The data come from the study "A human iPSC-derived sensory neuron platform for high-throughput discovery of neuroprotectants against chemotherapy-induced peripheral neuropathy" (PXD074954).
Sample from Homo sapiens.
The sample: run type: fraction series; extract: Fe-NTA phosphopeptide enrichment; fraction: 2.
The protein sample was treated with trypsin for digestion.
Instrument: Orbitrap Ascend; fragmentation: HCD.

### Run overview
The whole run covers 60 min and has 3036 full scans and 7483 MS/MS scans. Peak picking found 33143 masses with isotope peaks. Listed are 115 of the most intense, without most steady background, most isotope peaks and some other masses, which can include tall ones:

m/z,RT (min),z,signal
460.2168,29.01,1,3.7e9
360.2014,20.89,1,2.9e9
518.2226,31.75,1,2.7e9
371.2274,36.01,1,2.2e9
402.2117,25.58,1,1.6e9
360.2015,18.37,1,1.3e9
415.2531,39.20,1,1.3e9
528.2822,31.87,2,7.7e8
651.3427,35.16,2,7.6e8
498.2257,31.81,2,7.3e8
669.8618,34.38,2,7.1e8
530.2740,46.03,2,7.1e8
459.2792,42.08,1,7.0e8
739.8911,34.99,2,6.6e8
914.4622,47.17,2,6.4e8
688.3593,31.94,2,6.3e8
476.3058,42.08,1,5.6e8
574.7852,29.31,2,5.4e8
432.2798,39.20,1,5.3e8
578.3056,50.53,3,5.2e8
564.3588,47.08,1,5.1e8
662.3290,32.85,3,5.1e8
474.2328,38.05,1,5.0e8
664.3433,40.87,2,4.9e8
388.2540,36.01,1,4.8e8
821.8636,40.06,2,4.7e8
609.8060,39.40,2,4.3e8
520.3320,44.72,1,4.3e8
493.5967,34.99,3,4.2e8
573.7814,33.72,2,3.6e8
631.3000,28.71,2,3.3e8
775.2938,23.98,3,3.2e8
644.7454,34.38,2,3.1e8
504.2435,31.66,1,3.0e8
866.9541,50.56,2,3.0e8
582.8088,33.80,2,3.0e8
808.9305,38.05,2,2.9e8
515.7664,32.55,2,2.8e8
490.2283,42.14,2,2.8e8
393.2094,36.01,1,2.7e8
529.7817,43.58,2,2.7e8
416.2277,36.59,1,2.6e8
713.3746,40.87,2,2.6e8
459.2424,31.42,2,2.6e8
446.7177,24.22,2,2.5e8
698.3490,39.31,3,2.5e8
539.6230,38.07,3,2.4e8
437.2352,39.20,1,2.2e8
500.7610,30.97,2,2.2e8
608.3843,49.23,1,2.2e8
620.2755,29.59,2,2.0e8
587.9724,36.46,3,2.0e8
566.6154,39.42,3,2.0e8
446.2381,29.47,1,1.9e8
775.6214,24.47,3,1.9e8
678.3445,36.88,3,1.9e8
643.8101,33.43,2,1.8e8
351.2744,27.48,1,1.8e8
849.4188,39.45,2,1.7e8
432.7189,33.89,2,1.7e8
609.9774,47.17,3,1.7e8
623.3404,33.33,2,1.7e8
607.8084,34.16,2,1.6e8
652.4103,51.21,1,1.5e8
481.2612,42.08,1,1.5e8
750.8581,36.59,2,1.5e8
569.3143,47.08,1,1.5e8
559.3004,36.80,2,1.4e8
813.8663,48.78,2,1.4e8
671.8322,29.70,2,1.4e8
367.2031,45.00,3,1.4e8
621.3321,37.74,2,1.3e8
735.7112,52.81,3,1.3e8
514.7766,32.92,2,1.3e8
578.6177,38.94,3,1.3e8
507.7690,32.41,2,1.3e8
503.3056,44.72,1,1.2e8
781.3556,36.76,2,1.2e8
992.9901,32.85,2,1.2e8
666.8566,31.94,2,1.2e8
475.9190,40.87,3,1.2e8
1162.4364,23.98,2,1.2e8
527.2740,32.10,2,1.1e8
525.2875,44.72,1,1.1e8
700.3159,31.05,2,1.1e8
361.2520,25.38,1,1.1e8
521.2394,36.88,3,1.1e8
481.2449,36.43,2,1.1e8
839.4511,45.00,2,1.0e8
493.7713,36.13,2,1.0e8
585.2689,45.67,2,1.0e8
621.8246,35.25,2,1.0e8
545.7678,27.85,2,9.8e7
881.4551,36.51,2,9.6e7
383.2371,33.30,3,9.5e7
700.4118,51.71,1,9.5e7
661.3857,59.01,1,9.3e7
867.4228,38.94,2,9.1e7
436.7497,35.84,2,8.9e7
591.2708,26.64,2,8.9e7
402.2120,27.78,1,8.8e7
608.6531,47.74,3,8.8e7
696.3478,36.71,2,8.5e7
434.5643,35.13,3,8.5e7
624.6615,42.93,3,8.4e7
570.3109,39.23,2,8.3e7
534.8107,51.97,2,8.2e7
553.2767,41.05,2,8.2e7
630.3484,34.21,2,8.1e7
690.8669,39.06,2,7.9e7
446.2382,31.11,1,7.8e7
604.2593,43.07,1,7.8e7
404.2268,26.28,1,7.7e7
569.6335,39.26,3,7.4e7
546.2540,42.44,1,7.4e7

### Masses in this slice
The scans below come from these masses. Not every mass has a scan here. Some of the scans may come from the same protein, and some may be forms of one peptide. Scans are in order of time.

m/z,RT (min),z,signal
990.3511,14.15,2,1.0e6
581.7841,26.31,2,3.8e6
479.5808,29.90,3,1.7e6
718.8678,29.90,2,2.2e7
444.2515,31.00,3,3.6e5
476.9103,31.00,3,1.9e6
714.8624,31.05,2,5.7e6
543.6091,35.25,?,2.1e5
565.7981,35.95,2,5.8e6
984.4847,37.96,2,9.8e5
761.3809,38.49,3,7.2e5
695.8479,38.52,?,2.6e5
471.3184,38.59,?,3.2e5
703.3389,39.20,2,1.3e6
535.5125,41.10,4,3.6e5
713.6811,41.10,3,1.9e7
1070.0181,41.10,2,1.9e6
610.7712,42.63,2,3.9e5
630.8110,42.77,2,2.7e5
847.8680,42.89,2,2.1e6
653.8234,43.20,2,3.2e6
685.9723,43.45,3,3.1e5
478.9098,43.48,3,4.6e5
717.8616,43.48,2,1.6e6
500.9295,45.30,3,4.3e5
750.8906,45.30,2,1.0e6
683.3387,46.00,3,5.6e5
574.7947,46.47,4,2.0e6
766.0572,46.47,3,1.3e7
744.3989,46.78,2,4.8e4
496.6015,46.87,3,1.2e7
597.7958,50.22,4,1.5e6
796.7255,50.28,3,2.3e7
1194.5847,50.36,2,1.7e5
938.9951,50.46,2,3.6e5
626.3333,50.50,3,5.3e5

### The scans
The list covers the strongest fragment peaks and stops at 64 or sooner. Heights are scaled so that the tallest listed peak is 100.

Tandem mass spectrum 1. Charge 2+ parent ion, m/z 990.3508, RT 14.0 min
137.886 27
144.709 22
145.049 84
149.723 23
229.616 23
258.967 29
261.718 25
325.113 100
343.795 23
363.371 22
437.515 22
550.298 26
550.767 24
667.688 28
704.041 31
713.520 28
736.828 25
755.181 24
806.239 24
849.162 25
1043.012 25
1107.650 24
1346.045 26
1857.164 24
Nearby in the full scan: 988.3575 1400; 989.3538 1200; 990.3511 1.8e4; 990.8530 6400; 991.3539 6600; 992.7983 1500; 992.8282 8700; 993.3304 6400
Peak annotations: none made
Top candidate: not identified

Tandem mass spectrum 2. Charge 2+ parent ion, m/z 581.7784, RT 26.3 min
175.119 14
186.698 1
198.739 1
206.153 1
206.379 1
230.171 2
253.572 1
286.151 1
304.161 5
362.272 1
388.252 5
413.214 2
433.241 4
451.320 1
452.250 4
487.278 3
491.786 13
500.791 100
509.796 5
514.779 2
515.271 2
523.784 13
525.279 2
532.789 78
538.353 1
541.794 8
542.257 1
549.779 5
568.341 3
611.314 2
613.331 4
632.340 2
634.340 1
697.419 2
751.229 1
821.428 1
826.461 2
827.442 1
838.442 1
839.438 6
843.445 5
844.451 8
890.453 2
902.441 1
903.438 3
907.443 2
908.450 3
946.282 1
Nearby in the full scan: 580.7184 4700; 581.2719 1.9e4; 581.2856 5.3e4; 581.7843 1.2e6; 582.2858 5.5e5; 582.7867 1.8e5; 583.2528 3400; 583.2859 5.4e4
Peak annotations: none made
Top candidate: no reliable match

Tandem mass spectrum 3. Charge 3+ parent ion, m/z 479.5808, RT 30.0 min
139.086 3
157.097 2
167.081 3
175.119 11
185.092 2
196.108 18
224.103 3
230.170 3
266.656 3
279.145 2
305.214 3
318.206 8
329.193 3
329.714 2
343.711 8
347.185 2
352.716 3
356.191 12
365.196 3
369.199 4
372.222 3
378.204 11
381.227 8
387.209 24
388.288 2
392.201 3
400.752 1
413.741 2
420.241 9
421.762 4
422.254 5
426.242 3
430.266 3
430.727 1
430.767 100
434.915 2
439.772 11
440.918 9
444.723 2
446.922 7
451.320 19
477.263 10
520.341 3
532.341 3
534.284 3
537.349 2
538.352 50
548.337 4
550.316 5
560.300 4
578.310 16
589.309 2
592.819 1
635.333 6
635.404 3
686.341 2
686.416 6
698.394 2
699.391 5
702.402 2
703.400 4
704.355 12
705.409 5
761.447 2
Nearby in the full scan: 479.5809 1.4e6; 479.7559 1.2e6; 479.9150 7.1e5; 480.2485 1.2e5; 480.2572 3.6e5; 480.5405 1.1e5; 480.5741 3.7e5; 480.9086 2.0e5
Peak annotations: y1+ at 451.320, y2+ at 538.352, y3+ at 635.404, y3++ at 318.206, b1+ at 420.241, b2+ at 477.263, b3+ at 578.310, b4+ at 635.333, y2-H2O+ at 520.341, y4-H3PO4++ at 352.716, y5-H3PO4+ at 761.447, y5-H3PO4++ at 381.227, b3-H2O+ at 560.300, b5-H3PO4+ at 704.355, a3+ at 550.316, precursor-H3PO4+++ at 446.922, whole tag at 305.214
Top candidate: (+304.21)-DGTGS(+79.97)PSK(+304.21)
Match confidence: 99%

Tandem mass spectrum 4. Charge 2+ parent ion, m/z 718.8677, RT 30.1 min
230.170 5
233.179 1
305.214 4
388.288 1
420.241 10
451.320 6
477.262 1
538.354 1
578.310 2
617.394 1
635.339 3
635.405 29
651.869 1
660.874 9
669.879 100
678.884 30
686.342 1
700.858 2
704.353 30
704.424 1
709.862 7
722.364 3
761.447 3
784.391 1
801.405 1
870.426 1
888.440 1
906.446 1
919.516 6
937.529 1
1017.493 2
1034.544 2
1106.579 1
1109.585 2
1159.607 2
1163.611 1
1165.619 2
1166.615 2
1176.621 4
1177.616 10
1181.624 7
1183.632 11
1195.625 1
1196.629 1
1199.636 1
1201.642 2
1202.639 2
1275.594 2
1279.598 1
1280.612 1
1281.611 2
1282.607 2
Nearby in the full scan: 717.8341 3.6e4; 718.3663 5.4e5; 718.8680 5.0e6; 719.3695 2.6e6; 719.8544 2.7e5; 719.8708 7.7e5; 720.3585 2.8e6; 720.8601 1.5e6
The same neutral mass as scan 3, in a different charge state and at about the same time. Recurring here: scan 3's b1+, b2+, b3+, y1+, y2+ and y3+.
Peak annotations: y1+ at 451.320, y2+ at 538.354, y3+ at 635.405, y7+ at 1017.493, b1+ at 420.241, b2+ at 477.262, b3+ at 578.310, y3-H2O+ at 617.394, y4-H3PO4+ at 704.424, y4-H2O+ at 784.391, y5-H3PO4+ at 761.447, y7-H3PO4+ at 919.516, b5-H3PO4+ at 704.353, b6-H3PO4+ at 801.405, b7-H3PO4+ at 888.440, precursor-H3PO4++ at 669.879, precursor-H2O++ at 709.862, whole tag at 305.214
Top candidate: (+304.21)-DGTGS(+79.97)PSK(+304.21)
Match confidence: 99%

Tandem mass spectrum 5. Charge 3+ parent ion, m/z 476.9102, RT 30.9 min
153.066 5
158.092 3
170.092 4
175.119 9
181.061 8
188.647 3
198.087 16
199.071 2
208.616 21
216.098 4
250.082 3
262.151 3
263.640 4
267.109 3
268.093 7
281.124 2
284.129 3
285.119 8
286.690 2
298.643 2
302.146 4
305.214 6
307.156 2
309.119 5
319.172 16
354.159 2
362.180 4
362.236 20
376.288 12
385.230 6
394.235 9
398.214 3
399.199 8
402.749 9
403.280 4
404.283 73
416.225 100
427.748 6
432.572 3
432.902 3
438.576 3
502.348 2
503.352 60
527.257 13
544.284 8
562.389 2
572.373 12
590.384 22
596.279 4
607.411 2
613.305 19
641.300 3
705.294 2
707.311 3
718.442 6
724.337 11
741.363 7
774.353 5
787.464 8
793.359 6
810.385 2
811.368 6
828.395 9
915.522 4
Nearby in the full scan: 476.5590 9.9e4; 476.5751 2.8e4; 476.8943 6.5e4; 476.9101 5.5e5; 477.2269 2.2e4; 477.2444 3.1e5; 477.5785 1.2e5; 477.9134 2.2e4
Peak annotations: y1+ at 175.119, y2+ at 262.151, y3+ at 319.172, y4+ at 416.225, y4++ at 208.616, y5+ at 544.284, b1+ at 404.283, b2+ at 503.352, b3+ at 590.384, b4+ at 718.442, y1-NH3+ at 158.092, y3-NH3+ at 302.146, y4-H2O+ at 398.214, y4-NH3+ at 399.199, y5-NH3+ at 527.257, y5-H2O++ at 263.640, y6-H3PO4+ at 613.305, y6-H3PO4++ at 307.156, y7-H3PO4+ at 741.363, y8-H3PO4+ at 828.395, b3-H2O+ at 572.373, b5-H3PO4+ at 787.464, b6-H3PO4+ at 915.522, a1+ at 376.288, a3+ at 562.389, internal SQ-H2O at 198.087, internal SQ at 216.098, whole tag at 305.214
Top candidate: (+304.21)-VVSQS(+79.97)QPGSR
Match confidence: 99%

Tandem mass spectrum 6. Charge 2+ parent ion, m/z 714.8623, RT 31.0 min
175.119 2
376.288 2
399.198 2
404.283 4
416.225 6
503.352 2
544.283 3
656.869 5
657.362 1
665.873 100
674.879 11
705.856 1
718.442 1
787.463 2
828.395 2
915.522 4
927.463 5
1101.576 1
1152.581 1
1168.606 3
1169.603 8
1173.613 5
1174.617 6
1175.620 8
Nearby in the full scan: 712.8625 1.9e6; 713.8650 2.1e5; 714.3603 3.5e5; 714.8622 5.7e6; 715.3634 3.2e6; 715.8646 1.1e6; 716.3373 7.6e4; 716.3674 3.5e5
The same neutral mass as scan 5, in a different charge state and at about the same time. The peaks in common include that scan's b1+, b2+, b4+, y1+, y4+ and y5+.
Peak annotations: y1+ at 175.119, y4+ at 416.225, y5+ at 544.283, b1+ at 404.283, b2+ at 503.352, b4+ at 718.442, y4-NH3+ at 399.198, y8-H3PO4+ at 828.395, y9-H3PO4+ at 927.463, b5-H3PO4+ at 787.463, b6-H3PO4+ at 915.522, a1+ at 376.288, precursor-H3PO4++ at 665.873, precursor-H2O++ at 705.856
Top candidate: (+304.21)-VVSQS(+79.97)QPGSR
Match confidence: 95%

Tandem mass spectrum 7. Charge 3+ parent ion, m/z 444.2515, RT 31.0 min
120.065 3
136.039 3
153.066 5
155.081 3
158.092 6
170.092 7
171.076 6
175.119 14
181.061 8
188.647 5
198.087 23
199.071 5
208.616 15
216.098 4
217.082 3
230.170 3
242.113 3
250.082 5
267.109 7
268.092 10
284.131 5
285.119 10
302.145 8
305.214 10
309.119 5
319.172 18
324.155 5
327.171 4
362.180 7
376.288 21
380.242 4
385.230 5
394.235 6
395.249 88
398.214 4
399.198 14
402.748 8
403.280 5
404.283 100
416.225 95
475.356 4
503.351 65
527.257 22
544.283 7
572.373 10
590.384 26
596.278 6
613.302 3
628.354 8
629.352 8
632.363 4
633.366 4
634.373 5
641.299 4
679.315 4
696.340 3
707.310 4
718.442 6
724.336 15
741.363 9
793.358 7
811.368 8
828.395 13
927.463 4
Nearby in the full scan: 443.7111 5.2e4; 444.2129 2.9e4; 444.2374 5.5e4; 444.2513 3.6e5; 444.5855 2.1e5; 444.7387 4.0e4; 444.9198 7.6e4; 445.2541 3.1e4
Relative to scan 5, this peptide measures about 97.98 Da lighter. The peaks in common include that scan's b2+, b3+, b4+, y1+, y3+, y4+, y4++ and y5+.
Peak annotations: y1+ at 175.119, y3+ at 319.172, y4+ at 416.225, y4++ at 208.616, y5+ at 544.283, y6+ at 613.302, y7+ at 741.363, y8+ at 828.395, y9+ at 927.463, b1+ at 404.283, b2+ at 503.351, b3+ at 590.384, b4+ at 718.442, y1-NH3+ at 158.092, y3-NH3+ at 302.145, y4-H2O+ at 398.214, y4-NH3+ at 399.198, y5-NH3+ at 527.257, y6-NH3+ at 596.278, y7-NH3+ at 724.336, y7-H2O++ at 362.180, y8-NH3+ at 811.368, b3-H2O+ at 572.373, a1+ at 376.288, a2+ at 475.356, internal PG at 155.081, internal QS(-18.01)-CO at 170.092, internal QS(-18.01) at 198.087, internal SQ at 216.098, internal PGS at 242.113, internal SQS(-18.01)-H2O at 267.109, internal SQS(-18.01) at 285.119, whole tag at 305.214
Top candidate: (+304.21)-VVSQS(-18.01)QPGSR
Match confidence: 90%

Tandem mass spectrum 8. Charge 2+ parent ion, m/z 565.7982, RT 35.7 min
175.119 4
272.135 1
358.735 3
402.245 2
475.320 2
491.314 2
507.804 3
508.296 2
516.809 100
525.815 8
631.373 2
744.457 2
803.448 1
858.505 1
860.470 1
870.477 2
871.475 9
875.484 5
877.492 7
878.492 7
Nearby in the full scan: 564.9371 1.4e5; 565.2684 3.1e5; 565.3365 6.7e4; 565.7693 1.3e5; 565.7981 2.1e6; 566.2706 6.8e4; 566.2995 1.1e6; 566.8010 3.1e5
Peak annotations: y1+ at 175.119, y3+ at 402.245, b2+ at 491.314, y2-NH3+ at 272.135, b4-H3PO4+ at 631.373, b5-H3PO4+ at 744.457, b6-H3PO4+ at 858.505, precursor-H3PO4++ at 516.809
Top candidate: (+304.21)-SVAS(+79.97)LNR
Match confidence: 95%

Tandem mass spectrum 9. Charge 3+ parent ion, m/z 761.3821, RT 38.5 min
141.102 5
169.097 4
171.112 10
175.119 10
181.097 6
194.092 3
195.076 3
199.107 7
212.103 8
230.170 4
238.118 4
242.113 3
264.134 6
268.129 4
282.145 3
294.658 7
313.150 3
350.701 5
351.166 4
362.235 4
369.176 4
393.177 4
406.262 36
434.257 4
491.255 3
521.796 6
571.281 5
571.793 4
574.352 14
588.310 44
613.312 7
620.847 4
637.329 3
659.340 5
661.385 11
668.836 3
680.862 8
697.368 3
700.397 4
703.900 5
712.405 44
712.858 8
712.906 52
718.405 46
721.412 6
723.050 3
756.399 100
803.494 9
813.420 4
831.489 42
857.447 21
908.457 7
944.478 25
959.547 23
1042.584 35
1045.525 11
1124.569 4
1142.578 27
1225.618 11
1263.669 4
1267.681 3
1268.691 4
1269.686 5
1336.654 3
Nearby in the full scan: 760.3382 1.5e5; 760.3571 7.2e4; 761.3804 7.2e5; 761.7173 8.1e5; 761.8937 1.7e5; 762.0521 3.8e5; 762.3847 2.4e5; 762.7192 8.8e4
Peak annotations: y1+ at 175.119, y5+ at 491.255, y6+ at 588.310, y6++ at 294.658, y7+ at 659.340, y8+ at 756.399, y9+ at 857.447, y10+ at 944.478, y11+ at 1045.525, y12+ at 1142.578, y12++ at 571.793, b1+ at 406.262, b3+ at 574.352, b4+ at 661.385, b5+ at 718.405, b6+ at 831.489, b7+ at 959.547, y6-NH3+ at 571.281, y12-H2O+ at 1124.569, y13-H3PO4+ at 1225.618, y13-H3PO4++ at 613.312, b5-H2O+ at 700.397, b8-H3PO4+ at 1042.584, a6+ at 803.494, internal PA-CO at 141.102, internal PA at 169.097, internal GL at 171.112, internal PT-H2O at 181.097, internal PT at 199.107, internal PGS at 242.113, internal PASG at 313.150
Top candidate: (+304.21)-TPASGLQT(+79.97)PTSTPAPGSATR
Match confidence: 99%

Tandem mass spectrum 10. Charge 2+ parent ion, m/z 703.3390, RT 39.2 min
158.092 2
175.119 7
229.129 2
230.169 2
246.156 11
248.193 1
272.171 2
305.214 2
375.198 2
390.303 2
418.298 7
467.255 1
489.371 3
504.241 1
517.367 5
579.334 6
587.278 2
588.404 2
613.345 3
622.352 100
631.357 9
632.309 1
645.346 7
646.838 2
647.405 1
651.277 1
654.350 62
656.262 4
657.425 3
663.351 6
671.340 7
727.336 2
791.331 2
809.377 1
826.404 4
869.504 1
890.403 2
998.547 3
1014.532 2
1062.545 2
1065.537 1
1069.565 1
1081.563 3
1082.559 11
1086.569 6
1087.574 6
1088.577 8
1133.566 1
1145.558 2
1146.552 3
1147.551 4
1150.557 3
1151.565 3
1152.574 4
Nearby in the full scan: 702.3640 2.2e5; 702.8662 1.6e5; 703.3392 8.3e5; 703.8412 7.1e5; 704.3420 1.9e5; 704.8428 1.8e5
Peak annotations: y1+ at 175.119, y2+ at 246.156, y3+ at 375.198, y4+ at 504.241, y5+ at 651.277, b1+ at 418.298, b2+ at 517.367, b3+ at 588.404, y1-NH3+ at 158.092, y2-NH3+ at 229.129, y5-CH4SO+ at 587.278, y7-H3PO4+ at 791.331, y8-H3PO4+ at 890.403, b4-H3PO4+ at 657.425, b7-H3PO4+ at 1062.545, a1+ at 390.303, a2+ at 489.371, precursor-H3PO4++ at 654.350, precursor-CH4SO++ at 671.340, whole tag at 305.214
Top candidate: (+304.21)-LVAS(+79.97)M(+15.99)EEAR
Match confidence: 99%

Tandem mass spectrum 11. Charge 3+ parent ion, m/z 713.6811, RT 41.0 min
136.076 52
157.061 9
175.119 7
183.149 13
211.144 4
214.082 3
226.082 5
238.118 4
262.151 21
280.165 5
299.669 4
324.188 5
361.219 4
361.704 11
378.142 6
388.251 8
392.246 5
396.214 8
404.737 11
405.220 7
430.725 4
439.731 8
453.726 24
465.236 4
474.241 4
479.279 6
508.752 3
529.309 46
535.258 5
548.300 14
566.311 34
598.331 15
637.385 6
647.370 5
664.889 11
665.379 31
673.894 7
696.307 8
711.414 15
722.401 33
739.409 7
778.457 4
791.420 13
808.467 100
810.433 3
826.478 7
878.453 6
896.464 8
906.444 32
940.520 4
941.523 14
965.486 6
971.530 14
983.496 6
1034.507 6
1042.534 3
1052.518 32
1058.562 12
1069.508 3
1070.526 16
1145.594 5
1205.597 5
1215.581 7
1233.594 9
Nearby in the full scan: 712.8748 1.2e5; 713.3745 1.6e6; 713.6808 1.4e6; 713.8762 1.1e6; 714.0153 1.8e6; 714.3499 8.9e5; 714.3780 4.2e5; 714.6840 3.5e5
Peak annotations: y1+ at 175.119, y2+ at 262.151, y3+ at 361.219, y5+ at 529.309, y6+ at 696.307, y8+ at 906.444, y8++ at 453.726, y9+ at 1069.508, y9++ at 535.258, b1+ at 392.246, b2+ at 479.279, b3+ at 566.311, b4+ at 665.379, b5+ at 722.401, b7+ at 896.464, b8+ at 983.496, b9+ at 1070.526, b10+ at 1233.594, y6-H3PO4+ at 598.331, y6-H3PO4++ at 299.669, y7-H3PO4+ at 711.414, y8-H3PO4+ at 808.467, y8-H3PO4++ at 404.737, y9-H3PO4+ at 971.530, y10-H3PO4+ at 1058.562, y11-H3PO4+ at 1145.594, b3-H2O+ at 548.300, b4-H2O+ at 647.370, b6-H2O+ at 791.420, b7-H2O+ at 878.453, b8-H2O+ at 965.486, b9-H2O+ at 1052.518, b10-H2O+ at 1215.581, a4+ at 637.385, a9+ at 1042.534, a10+ at 1205.597, internal PI-CO at 183.149, internal PI at 211.144, internal PIS(+79.97) at 378.142, immonium Y at 136.076
Top candidate: (+304.21)-SSSVGSSSSYPIS(+79.97)PAVSR
Match confidence: 99%

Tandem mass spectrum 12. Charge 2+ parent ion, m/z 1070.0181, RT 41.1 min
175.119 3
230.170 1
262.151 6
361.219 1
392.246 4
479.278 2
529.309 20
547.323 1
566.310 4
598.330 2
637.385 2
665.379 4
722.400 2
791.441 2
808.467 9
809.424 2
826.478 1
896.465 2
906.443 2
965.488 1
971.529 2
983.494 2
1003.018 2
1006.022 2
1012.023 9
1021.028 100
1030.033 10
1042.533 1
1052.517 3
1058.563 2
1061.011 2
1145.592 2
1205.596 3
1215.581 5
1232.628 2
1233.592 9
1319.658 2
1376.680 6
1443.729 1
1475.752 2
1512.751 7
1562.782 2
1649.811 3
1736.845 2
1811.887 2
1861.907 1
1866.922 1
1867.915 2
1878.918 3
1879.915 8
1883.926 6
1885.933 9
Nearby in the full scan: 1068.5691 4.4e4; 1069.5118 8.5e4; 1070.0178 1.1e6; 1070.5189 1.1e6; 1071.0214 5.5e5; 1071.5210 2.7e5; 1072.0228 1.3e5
The same neutral mass as scan 11, at another charge and at about the same time. Recurring here: scan 11's b7+, b8+, b10+, y1+, y2+, y3+, y5+ and y8+.
Peak annotations: y1+ at 175.119, y2+ at 262.151, y3+ at 361.219, y5+ at 529.309, y8+ at 906.443, b1+ at 392.246, b2+ at 479.278, b3+ at 566.310, b4+ at 665.379, b5+ at 722.400, b6+ at 809.424, b7+ at 896.465, b8+ at 983.494, b10+ at 1233.592, b12+ at 1443.729, y6-H3PO4+ at 598.330, y8-H3PO4+ at 808.467, y9-H3PO4+ at 971.529, y10-H3PO4+ at 1058.563, y11-H3PO4+ at 1145.592, y12-H3PO4+ at 1232.628, y13-H3PO4+ at 1319.658, y14-H3PO4+ at 1376.680, y15-H3PO4+ at 1475.752, y16-H3PO4+ at 1562.782, y17-H3PO4+ at 1649.811, b8-H2O+ at 965.488, b9-H2O+ at 1052.517, b10-H2O+ at 1215.581, b13-H3PO4+ at 1512.751, b17-H3PO4+ at 1866.922, a4+ at 637.385, a10+ at 1205.596, precursor-H3PO4++ at 1021.028, precursor-H2O++ at 1061.011, b17-H3PO4+ isotope at 1867.915
Top candidate: (+304.21)-SSSVGSSSSYPIS(+79.97)PAVSR
Match confidence: 99%

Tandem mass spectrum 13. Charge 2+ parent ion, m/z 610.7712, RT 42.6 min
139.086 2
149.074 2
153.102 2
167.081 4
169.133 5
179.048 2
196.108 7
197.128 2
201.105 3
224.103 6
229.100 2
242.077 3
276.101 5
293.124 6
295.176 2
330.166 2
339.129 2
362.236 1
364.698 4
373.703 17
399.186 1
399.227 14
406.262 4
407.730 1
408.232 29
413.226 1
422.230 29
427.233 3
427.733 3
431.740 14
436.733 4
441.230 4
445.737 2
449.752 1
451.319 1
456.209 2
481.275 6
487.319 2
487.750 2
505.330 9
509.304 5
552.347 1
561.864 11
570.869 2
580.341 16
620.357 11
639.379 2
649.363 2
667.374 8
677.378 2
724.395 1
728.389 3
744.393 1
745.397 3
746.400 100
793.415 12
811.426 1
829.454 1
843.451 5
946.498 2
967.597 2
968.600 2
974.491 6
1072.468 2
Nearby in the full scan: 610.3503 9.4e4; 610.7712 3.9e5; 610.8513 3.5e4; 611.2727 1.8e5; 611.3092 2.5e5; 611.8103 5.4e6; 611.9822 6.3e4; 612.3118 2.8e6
Peak annotations: none made
Top candidate: unknown

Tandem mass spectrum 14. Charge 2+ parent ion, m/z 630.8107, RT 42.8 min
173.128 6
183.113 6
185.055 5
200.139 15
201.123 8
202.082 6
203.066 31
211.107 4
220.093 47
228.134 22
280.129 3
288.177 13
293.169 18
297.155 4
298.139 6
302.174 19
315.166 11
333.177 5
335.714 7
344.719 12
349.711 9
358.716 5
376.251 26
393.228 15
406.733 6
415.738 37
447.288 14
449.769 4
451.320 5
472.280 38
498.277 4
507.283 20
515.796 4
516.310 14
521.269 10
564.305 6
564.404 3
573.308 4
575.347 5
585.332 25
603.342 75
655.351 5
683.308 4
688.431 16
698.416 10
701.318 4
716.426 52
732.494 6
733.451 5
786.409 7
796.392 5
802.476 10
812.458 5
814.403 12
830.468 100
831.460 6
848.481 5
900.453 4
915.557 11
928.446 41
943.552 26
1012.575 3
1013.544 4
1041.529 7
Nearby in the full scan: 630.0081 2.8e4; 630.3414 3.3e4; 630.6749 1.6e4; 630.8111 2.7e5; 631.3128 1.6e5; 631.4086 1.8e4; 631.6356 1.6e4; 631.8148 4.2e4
Peak annotations: y2+ at 220.093, y3+ at 333.177, b1+ at 376.251, b2+ at 447.288, b4+ at 701.318, b5+ at 814.403, b6+ at 928.446, b7+ at 1041.529, y2-H2O+ at 202.082, y2-NH3+ at 203.066, y3-H2O+ at 315.166, b3-H3PO4+ at 516.310, b4-H3PO4+ at 603.342, b4-H2O+ at 683.308, b5-H3PO4+ at 716.426, b5-H2O+ at 796.392, b6-H3PO4+ at 830.468, b7-H3PO4+ at 943.552, a5+ at 786.409, a6+ at 900.453, internal SL-CO at 173.128, internal SL-H2O at 183.113, internal LN-CO at 200.139, internal SL at 201.123, internal LN at 228.134
Top candidate: (+304.21)-AAS(+79.97)SLNLSN
Match confidence: 98%

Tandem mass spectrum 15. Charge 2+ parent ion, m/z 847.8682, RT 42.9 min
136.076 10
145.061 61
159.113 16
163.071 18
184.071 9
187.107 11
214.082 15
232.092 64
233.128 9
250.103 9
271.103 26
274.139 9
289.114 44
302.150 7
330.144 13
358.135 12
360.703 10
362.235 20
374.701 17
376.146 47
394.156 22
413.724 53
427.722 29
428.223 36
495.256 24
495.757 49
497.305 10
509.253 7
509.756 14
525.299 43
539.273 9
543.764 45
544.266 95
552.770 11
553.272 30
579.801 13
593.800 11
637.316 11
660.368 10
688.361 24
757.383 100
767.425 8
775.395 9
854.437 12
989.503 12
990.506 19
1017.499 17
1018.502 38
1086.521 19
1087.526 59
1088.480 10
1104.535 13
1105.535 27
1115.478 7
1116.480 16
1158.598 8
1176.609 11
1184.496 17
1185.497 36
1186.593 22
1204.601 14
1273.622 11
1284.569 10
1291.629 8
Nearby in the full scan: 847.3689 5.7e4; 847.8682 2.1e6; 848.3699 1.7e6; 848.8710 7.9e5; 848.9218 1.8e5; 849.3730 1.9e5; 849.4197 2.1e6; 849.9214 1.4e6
Peak annotations: y2+ at 163.071, y3+ at 250.103, y5+ at 394.156, b1+ at 362.235, b2+ at 525.299, b3+ at 688.361, b6+ at 1115.478, y2-H2O+ at 145.061, y3-H2O+ at 232.092, y4-H2O+ at 289.114, y5-H2O+ at 376.146, b4-H3PO4+ at 757.383, b5-H3PO4+ at 854.437, b6-H3PO4+ at 1017.499, b7-H3PO4+ at 1104.535, b7-H2O+ at 1184.496, a2+ at 497.305, a3+ at 660.368, internal SVS at 274.139, immonium Y at 136.076
Top candidate: (+304.21)-GYYS(+79.97)PYSVSGSGS
Match confidence: 99%

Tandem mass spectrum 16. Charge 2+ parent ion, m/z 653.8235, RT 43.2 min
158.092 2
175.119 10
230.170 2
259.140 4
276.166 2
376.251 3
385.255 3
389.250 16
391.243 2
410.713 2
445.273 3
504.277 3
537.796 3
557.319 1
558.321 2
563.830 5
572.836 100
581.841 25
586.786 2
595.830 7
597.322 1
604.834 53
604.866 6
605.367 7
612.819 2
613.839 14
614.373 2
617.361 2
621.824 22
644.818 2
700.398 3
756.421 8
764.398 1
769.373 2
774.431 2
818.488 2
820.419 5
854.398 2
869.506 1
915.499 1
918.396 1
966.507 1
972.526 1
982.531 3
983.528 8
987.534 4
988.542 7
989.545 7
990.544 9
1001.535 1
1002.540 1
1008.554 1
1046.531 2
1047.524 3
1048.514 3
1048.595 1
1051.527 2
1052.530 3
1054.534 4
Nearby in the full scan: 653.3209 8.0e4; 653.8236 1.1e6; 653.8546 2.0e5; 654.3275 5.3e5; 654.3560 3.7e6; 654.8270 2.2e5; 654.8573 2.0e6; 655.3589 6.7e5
Peak annotations: y1+ at 175.119, y2+ at 276.166, y3+ at 389.250, y4+ at 504.277, y5+ at 617.361, y6+ at 764.398, b1+ at 376.251, b5+ at 918.396, y1-NH3+ at 158.092, y2-NH3+ at 259.140, y6-CH4SO+ at 700.398, b2-H3PO4+ at 445.273, b5-H3PO4+ at 820.419, b5-CH4SO+ at 854.398, precursor-H3PO4++ at 604.834, precursor-CH4SO++ at 621.824, precursor-H2O++ at 644.818
Top candidate: (+304.21)-AS(+79.97)M(+15.99)LDITR
Match confidence: 99%

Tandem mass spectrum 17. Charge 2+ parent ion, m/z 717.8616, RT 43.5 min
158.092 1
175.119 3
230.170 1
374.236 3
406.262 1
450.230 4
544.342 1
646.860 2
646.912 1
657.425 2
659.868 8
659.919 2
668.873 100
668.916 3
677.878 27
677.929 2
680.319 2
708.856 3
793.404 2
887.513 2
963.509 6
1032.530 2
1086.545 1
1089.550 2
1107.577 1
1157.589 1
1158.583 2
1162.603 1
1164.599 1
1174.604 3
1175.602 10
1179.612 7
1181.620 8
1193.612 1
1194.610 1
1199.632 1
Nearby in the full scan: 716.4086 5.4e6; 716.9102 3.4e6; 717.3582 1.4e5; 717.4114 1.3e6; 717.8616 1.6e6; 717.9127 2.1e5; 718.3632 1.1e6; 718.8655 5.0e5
Peak annotations: y1+ at 175.119, y4+ at 450.230, y6+ at 680.319, y7+ at 793.404, y9+ at 963.509, b7+ at 1086.545, y1-NH3+ at 158.092, b3-H3PO4+ at 544.342, b4-H3PO4+ at 657.425, b6-H3PO4+ at 887.513, precursor-H3PO4++ at 668.873, precursor-H2O++ at 708.856
Top candidate: (+304.21)-S(+79.97)GLLTETSSR
Match confidence: 99%

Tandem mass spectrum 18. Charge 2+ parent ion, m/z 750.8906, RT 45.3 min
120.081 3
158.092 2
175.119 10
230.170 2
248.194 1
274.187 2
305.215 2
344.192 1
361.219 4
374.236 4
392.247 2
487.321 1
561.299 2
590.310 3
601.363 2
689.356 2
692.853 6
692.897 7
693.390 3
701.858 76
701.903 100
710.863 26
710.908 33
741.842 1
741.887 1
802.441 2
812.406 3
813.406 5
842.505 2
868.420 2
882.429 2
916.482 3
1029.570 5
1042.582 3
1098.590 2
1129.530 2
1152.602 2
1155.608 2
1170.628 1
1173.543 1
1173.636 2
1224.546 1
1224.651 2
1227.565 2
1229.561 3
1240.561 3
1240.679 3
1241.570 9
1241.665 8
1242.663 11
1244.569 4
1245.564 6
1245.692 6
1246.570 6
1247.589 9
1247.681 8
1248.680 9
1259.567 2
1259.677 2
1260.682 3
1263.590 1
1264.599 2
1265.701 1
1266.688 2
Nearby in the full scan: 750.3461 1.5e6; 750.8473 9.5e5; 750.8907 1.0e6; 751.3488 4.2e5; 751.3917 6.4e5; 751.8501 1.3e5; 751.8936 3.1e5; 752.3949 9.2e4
Peak annotations: y1+ at 175.119, y2+ at 274.187, y3+ at 361.219, y5+ at 561.299, y6+ at 689.356, y7+ at 802.441, y8+ at 916.482, y9+ at 1029.570, y1-NH3+ at 158.092, y3-NH3+ at 344.192, b2-H3PO4+ at 487.321, b3-H3PO4+ at 601.363, b5-H3PO4+ at 842.505, b7-H3PO4+ at 1042.582, precursor-H3PO4++ at 701.903, precursor-H2O++ at 741.887, whole tag at 305.215
Top candidate: (+304.21)-S(+79.97)LNLQAESVR
Match confidence: 99%

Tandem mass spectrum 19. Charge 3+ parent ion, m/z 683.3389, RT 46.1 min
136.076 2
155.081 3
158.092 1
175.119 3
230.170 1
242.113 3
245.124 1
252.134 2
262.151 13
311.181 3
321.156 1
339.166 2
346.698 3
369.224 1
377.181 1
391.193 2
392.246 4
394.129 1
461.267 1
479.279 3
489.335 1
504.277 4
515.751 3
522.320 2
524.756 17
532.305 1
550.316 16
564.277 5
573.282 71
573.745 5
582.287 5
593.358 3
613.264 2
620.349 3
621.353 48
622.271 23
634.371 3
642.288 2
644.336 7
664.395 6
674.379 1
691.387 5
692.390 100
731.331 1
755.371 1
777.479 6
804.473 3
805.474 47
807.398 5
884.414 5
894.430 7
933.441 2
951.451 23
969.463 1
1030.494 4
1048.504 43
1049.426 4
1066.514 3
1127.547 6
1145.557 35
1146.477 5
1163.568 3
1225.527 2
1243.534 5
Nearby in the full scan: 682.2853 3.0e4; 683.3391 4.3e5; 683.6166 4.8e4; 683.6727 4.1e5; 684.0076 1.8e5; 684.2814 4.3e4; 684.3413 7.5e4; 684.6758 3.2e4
Peak annotations: y1+ at 175.119, y2+ at 262.151, y3+ at 391.193, y4+ at 504.277, y9+ at 1049.426, y10+ at 1146.477, y10++ at 573.745, y11+ at 1243.534, y11++ at 622.271, b1+ at 392.246, b2+ at 479.279, b3+ at 550.316, b4+ at 621.353, b5+ at 692.390, b6+ at 805.474, y1-NH3+ at 158.092, y2-NH3+ at 245.124, y6-H3PO4+ at 644.336, y7-H3PO4+ at 807.398, y8-H3PO4+ at 894.430, y9-H3PO4+ at 951.451, y10-H3PO4+ at 1048.504, y10-H3PO4++ at 524.756, y11-H3PO4+ at 1145.557, y11-H2O+ at 1225.527, y11-H3PO4++ at 573.282, y11-H2O++ at 613.264, b2-H2O+ at 461.267, b3-H2O+ at 532.305, b5-H2O+ at 674.379, a3+ at 522.320, a4+ at 593.358, a5+ at 664.395, a6+ at 777.479, internal PG at 155.081, internal PGS at 242.113, internal PPG at 252.134, internal PPGS at 339.166, immonium Y at 136.076
Top candidate: (+304.21)-SSAAALPPGSYAS(+79.97)LESR
Match confidence: 98%

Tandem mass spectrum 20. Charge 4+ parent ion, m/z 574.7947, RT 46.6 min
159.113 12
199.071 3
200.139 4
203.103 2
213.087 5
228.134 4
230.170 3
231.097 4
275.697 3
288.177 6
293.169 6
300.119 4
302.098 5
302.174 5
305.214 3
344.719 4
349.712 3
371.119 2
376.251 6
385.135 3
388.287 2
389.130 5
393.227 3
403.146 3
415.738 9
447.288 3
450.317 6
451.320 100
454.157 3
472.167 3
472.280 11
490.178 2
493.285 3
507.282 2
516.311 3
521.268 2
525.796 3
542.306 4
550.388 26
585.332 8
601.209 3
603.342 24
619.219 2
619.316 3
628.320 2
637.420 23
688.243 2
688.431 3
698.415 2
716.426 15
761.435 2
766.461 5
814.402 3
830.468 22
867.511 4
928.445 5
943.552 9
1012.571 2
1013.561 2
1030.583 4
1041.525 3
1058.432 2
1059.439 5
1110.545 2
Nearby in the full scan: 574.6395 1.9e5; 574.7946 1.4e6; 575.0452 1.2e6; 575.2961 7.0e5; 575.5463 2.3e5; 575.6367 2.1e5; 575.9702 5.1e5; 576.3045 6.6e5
Compared with scan 14, the neutral mass is about 1035.54 Da heavier. The peaks in common include scan 14's b1+, b2+, b5+, b6+ and b7+.
Peak annotations: y1+ at 451.320, y2+ at 550.388, y2++ at 275.697, y3+ at 637.420, y4+ at 766.461, y5+ at 867.511, y9++ at 628.320, b1+ at 376.251, b2+ at 447.288, b5+ at 814.402, b6+ at 928.445, b7+ at 1041.525, y9-H2O++ at 619.316, b3-H3PO4+ at 516.311, b4-H3PO4+ at 603.342, b5-H3PO4+ at 716.426, b6-H3PO4+ at 830.468, b7-H3PO4+ at 943.552, b8-H3PO4+ at 1030.583, b8-H2O+ at 1110.545, internal LN-CO at 200.139, internal ET-CO at 203.103, internal ET-H2O at 213.087, internal LN at 228.134, internal ET at 231.097, internal N(+0.98)GE at 302.098, internal SN(+0.98)GE at 389.130, internal N(+0.98)GET at 403.146, whole tag at 305.214
Top candidate: (+304.21)-AAS(+79.97)SLNLSN(+0.98)GETESVK(+304.21)
Match confidence: 90%

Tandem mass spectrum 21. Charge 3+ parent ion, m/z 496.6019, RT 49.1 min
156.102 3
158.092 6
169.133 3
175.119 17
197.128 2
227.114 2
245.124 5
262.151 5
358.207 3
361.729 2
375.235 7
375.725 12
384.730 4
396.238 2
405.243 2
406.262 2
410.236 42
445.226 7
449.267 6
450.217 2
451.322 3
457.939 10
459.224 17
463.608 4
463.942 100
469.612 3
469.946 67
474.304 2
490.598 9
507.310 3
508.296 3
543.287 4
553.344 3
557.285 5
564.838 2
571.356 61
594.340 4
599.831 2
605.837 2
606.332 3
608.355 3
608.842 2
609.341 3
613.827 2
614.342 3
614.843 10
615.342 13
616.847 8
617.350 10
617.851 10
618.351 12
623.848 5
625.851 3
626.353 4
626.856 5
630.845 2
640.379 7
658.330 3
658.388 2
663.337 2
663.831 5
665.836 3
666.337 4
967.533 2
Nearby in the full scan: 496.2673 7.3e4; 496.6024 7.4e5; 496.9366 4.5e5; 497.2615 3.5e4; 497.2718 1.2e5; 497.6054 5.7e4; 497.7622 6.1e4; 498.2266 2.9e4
Peak annotations: y1+ at 175.119, y2+ at 262.151, y3+ at 375.235, y4+ at 474.304, y5+ at 571.356, b1+ at 406.262, b2+ at 507.310, b3+ at 594.340, b4++ at 375.725, b5++ at 459.224, b7++ at 557.285, b8++ at 613.827, y1-NH3+ at 158.092, y2-NH3+ at 245.124, y3-NH3+ at 358.207, y5-H2O+ at 553.344, y6-H3PO4+ at 640.379, b5-H3PO4++ at 410.236, b5-H2O++ at 450.217, b7-H3PO4++ at 508.296, b8-H3PO4++ at 564.838, b9-H3PO4++ at 608.355, precursor-H3PO4+++ at 463.942, precursor-H2O+++ at 490.598, internal PV-CO at 169.133, internal PV at 197.128
Top candidate: (+304.21)-TTSRS(+79.97)PVLSR
Match confidence: 99%

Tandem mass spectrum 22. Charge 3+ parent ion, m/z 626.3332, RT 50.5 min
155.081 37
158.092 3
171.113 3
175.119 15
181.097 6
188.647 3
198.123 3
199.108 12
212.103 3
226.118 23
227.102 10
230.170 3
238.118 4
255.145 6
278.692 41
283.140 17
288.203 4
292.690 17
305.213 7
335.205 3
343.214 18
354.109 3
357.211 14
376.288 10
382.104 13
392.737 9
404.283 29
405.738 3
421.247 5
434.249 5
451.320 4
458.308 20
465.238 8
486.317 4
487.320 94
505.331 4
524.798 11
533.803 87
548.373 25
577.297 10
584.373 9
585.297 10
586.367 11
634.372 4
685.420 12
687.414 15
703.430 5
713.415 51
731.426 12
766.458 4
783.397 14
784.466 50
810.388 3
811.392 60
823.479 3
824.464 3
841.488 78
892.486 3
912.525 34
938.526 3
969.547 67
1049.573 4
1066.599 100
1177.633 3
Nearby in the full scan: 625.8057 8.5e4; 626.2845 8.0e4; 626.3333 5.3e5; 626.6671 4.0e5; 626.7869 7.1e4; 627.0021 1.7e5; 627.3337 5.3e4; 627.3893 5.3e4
Peak annotations: y1+ at 175.119, y2+ at 288.203, y4+ at 458.308, y5+ at 586.367, y6+ at 687.414, y7+ at 784.466, y7++ at 392.737, y8+ at 841.488, y8++ at 421.247, y9+ at 912.525, y10+ at 969.547, y11+ at 1066.599, y11++ at 533.803, b1+ at 404.283, b2+ at 585.297, b4+ at 811.392, y1-NH3+ at 158.092, y6-H2O++ at 335.205, y7-H2O+ at 766.458, y8-H2O+ at 823.479, y8-NH3+ at 824.464, y11-NH3+ at 1049.573, y11-H2O++ at 524.798, y12-H2O+ at 1177.633, b2-H3PO4+ at 487.320, b3-H3PO4+ at 584.373, b4-H3PO4+ at 713.415, b7-H3PO4+ at 938.526, a1+ at 376.288, a4+ at 783.397, internal PG at 155.081, internal GL at 171.113, internal PT-H2O at 181.097, internal PT at 199.108, internal PGA at 226.118, internal PE at 227.102, internal PGAG at 283.140, whole tag at 305.213
Top candidate: (+304.21)-VT(+79.97)PEPGAGPTQGLLR
Match confidence: 99%

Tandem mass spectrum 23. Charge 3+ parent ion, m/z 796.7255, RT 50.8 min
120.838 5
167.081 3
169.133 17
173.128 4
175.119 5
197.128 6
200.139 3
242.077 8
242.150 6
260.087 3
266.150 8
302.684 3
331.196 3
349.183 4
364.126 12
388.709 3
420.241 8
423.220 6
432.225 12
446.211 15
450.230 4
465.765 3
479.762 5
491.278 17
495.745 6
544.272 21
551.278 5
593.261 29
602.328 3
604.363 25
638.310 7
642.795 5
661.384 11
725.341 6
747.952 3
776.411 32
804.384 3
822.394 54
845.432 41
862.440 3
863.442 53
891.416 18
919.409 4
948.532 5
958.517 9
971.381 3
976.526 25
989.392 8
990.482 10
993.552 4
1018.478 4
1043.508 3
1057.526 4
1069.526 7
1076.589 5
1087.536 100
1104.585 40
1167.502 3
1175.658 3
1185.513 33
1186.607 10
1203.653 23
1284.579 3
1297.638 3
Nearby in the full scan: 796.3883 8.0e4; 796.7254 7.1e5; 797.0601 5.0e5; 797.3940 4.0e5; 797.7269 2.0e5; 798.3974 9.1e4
Peak annotations: y1+ at 175.119, y3+ at 349.183, y4+ at 450.230, y5+ at 551.278, y6+ at 638.310, y7+ at 725.341, y8+ at 822.394, y9+ at 989.392, y11+ at 1185.513, y11++ at 593.261, y12+ at 1284.579, y12++ at 642.795, b1+ at 420.241, b2+ at 491.278, b3+ at 604.363, b4+ at 661.384, b5+ at 776.411, b6+ at 863.442, b7+ at 976.526, b8+ at 1104.585, b9+ at 1203.653, y4-H2O+ at 432.225, y8-H2O+ at 804.384, y9-H3PO4+ at 891.416, y9-H2O+ at 971.381, y9-H3PO4++ at 446.211, y10-H3PO4+ at 990.482, y10-H3PO4++ at 495.745, y11-H3PO4+ at 1087.536, y11-H2O+ at 1167.502, y11-H3PO4++ at 544.272, b6-H2O+ at 845.432, b7-H2O+ at 958.517, a7+ at 948.532, a8+ at 1076.589, a9+ at 1175.658, internal VP-CO at 169.133, internal VP at 197.128, internal GDS-H2O at 242.077, internal LQ at 242.150, internal GDS at 260.087, internal PVS(+79.97) at 364.126
Top candidate: (+304.21)-DALGDSLQVPVS(+79.97)PSSTTSSR
Match confidence: 99%

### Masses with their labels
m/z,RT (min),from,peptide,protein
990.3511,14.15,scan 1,unknown,-
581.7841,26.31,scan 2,unknown,-
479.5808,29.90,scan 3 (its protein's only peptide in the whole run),(+304.21)-DGTGS(+79.97)PSK(+304.21),DENND2A (rests on one peptide)
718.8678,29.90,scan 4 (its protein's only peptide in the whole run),(+304.21)-DGTGS(+79.97)PSK(+304.21),DENND2A (rests on one peptide)
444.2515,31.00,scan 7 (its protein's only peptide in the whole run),(+304.21)-VVSQS(-18.01)QPGSR,a variant or close relative of CLASP1 (rests on one peptide)
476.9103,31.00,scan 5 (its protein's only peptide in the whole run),(+304.21)-VVSQS(+79.97)QPGSR,a variant or close relative of CLASP1 (rests on one peptide)
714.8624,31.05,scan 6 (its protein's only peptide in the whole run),(+304.21)-VVSQS(+79.97)QPGSR,a variant or close relative of CLASP1 (rests on one peptide)
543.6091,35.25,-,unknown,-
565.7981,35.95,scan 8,(+304.21)-SVAS(+79.97)LNR,PTPN13
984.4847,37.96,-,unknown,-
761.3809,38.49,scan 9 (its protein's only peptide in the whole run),(+304.21)-TPASGLQT(+79.97)PTSTPAPGSATR,ESS2 (rests on one peptide)
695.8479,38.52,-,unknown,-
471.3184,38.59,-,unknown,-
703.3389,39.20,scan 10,(+304.21)-LVAS(+79.97)M(+15.99)EEAR,PLEC
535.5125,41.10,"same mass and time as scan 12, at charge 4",(+304.21)-SSSVGSSSSYPIS(+79.97)PAVSR,PLEC
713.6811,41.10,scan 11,(+304.21)-SSSVGSSSSYPIS(+79.97)PAVSR,PLEC
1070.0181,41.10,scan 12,(+304.21)-SSSVGSSSSYPIS(+79.97)PAVSR,PLEC
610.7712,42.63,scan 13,unknown,-
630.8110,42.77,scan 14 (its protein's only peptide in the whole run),(+304.21)-AAS(+79.97)SLNLSN,MAP4K4 (rests on one peptide)
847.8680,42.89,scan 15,(+304.21)-GYYS(+79.97)PYSVSGSGS,PLEC
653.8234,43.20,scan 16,(+304.21)-AS(+79.97)M(+15.99)LDITR,PTPN13
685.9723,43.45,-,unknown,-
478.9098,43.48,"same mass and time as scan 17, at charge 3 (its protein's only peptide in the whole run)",(+304.21)-S(+79.97)GLLTETSSR,CLIP2 (rests on one peptide)
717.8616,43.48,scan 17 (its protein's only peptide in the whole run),(+304.21)-S(+79.97)GLLTETSSR,CLIP2 (rests on one peptide)
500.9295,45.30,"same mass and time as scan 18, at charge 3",(+304.21)-S(+79.97)LNLQAESVR,PTPN13
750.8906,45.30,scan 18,(+304.21)-S(+79.97)LNLQAESVR,PTPN13
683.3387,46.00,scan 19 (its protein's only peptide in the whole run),(+304.21)-SSAAALPPGSYAS(+79.97)LESR,a variant or close relative of CLASP1 (rests on one peptide)
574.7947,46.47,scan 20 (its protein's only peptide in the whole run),(+304.21)-AAS(+79.97)SLNLSN(+0.98)GETESVK(+304.21),MAP4K4 (rests on one peptide)
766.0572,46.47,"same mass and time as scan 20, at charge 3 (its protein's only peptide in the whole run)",(+304.21)-AAS(+79.97)SLNLSN(+0.98)GETESVK(+304.21),MAP4K4 (rests on one peptide)
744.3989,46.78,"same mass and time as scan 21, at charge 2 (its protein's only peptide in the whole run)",(+304.21)-TTSRS(+79.97)PVLSR,MAP4K4 (rests on one peptide)
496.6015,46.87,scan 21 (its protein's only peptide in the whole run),(+304.21)-TTSRS(+79.97)PVLSR,MAP4K4 (rests on one peptide)
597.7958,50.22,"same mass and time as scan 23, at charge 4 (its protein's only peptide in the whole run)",(+304.21)-DALGDSLQVPVS(+79.97)PSSTTSSR,PALM2AKAP2 (rests on one peptide)
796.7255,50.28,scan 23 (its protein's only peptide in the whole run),(+304.21)-DALGDSLQVPVS(+79.97)PSSTTSSR,PALM2AKAP2 (rests on one peptide)
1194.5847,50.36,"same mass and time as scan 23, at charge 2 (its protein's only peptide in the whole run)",(+304.21)-DALGDSLQVPVS(+79.97)PSSTTSSR,PALM2AKAP2 (rests on one peptide)
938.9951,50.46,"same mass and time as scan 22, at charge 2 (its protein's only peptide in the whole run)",(+304.21)-VT(+79.97)PEPGAGPTQGLLR,GATAD2A (rests on one peptide)
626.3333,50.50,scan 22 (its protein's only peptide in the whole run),(+304.21)-VT(+79.97)PEPGAGPTQGLLR,GATAD2A (rests on one peptide)

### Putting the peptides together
- Scans 5, 6, 7 and 19: 2 peptides of CLIP-associating protein 1 (CLASP1, Q7Z460) or of its close relatives.
- Scans 8, 16 and 18: 3 peptides of Tyrosine-protein phosphatase non-receptor type 13 (PTPN13, Q12923). These scans cover residues 511-518, 890-899 and 1026-1032 of its 2485 residues.
- Scans 10, 11, 12 and 15: 3 peptides of Plectin (PLEC, Q15149). These scans cover residues 2685-2693, 4384-4401 and 4610-4622 of its 4684 residues.
- Scans 14, 20 and 21: 3 peptides of Mitogen-activated protein kinase kinase kinase kinase 4 (MAP4K4, O95819). These scans cover residues 627-636 and 798-813 of its 1239 residues.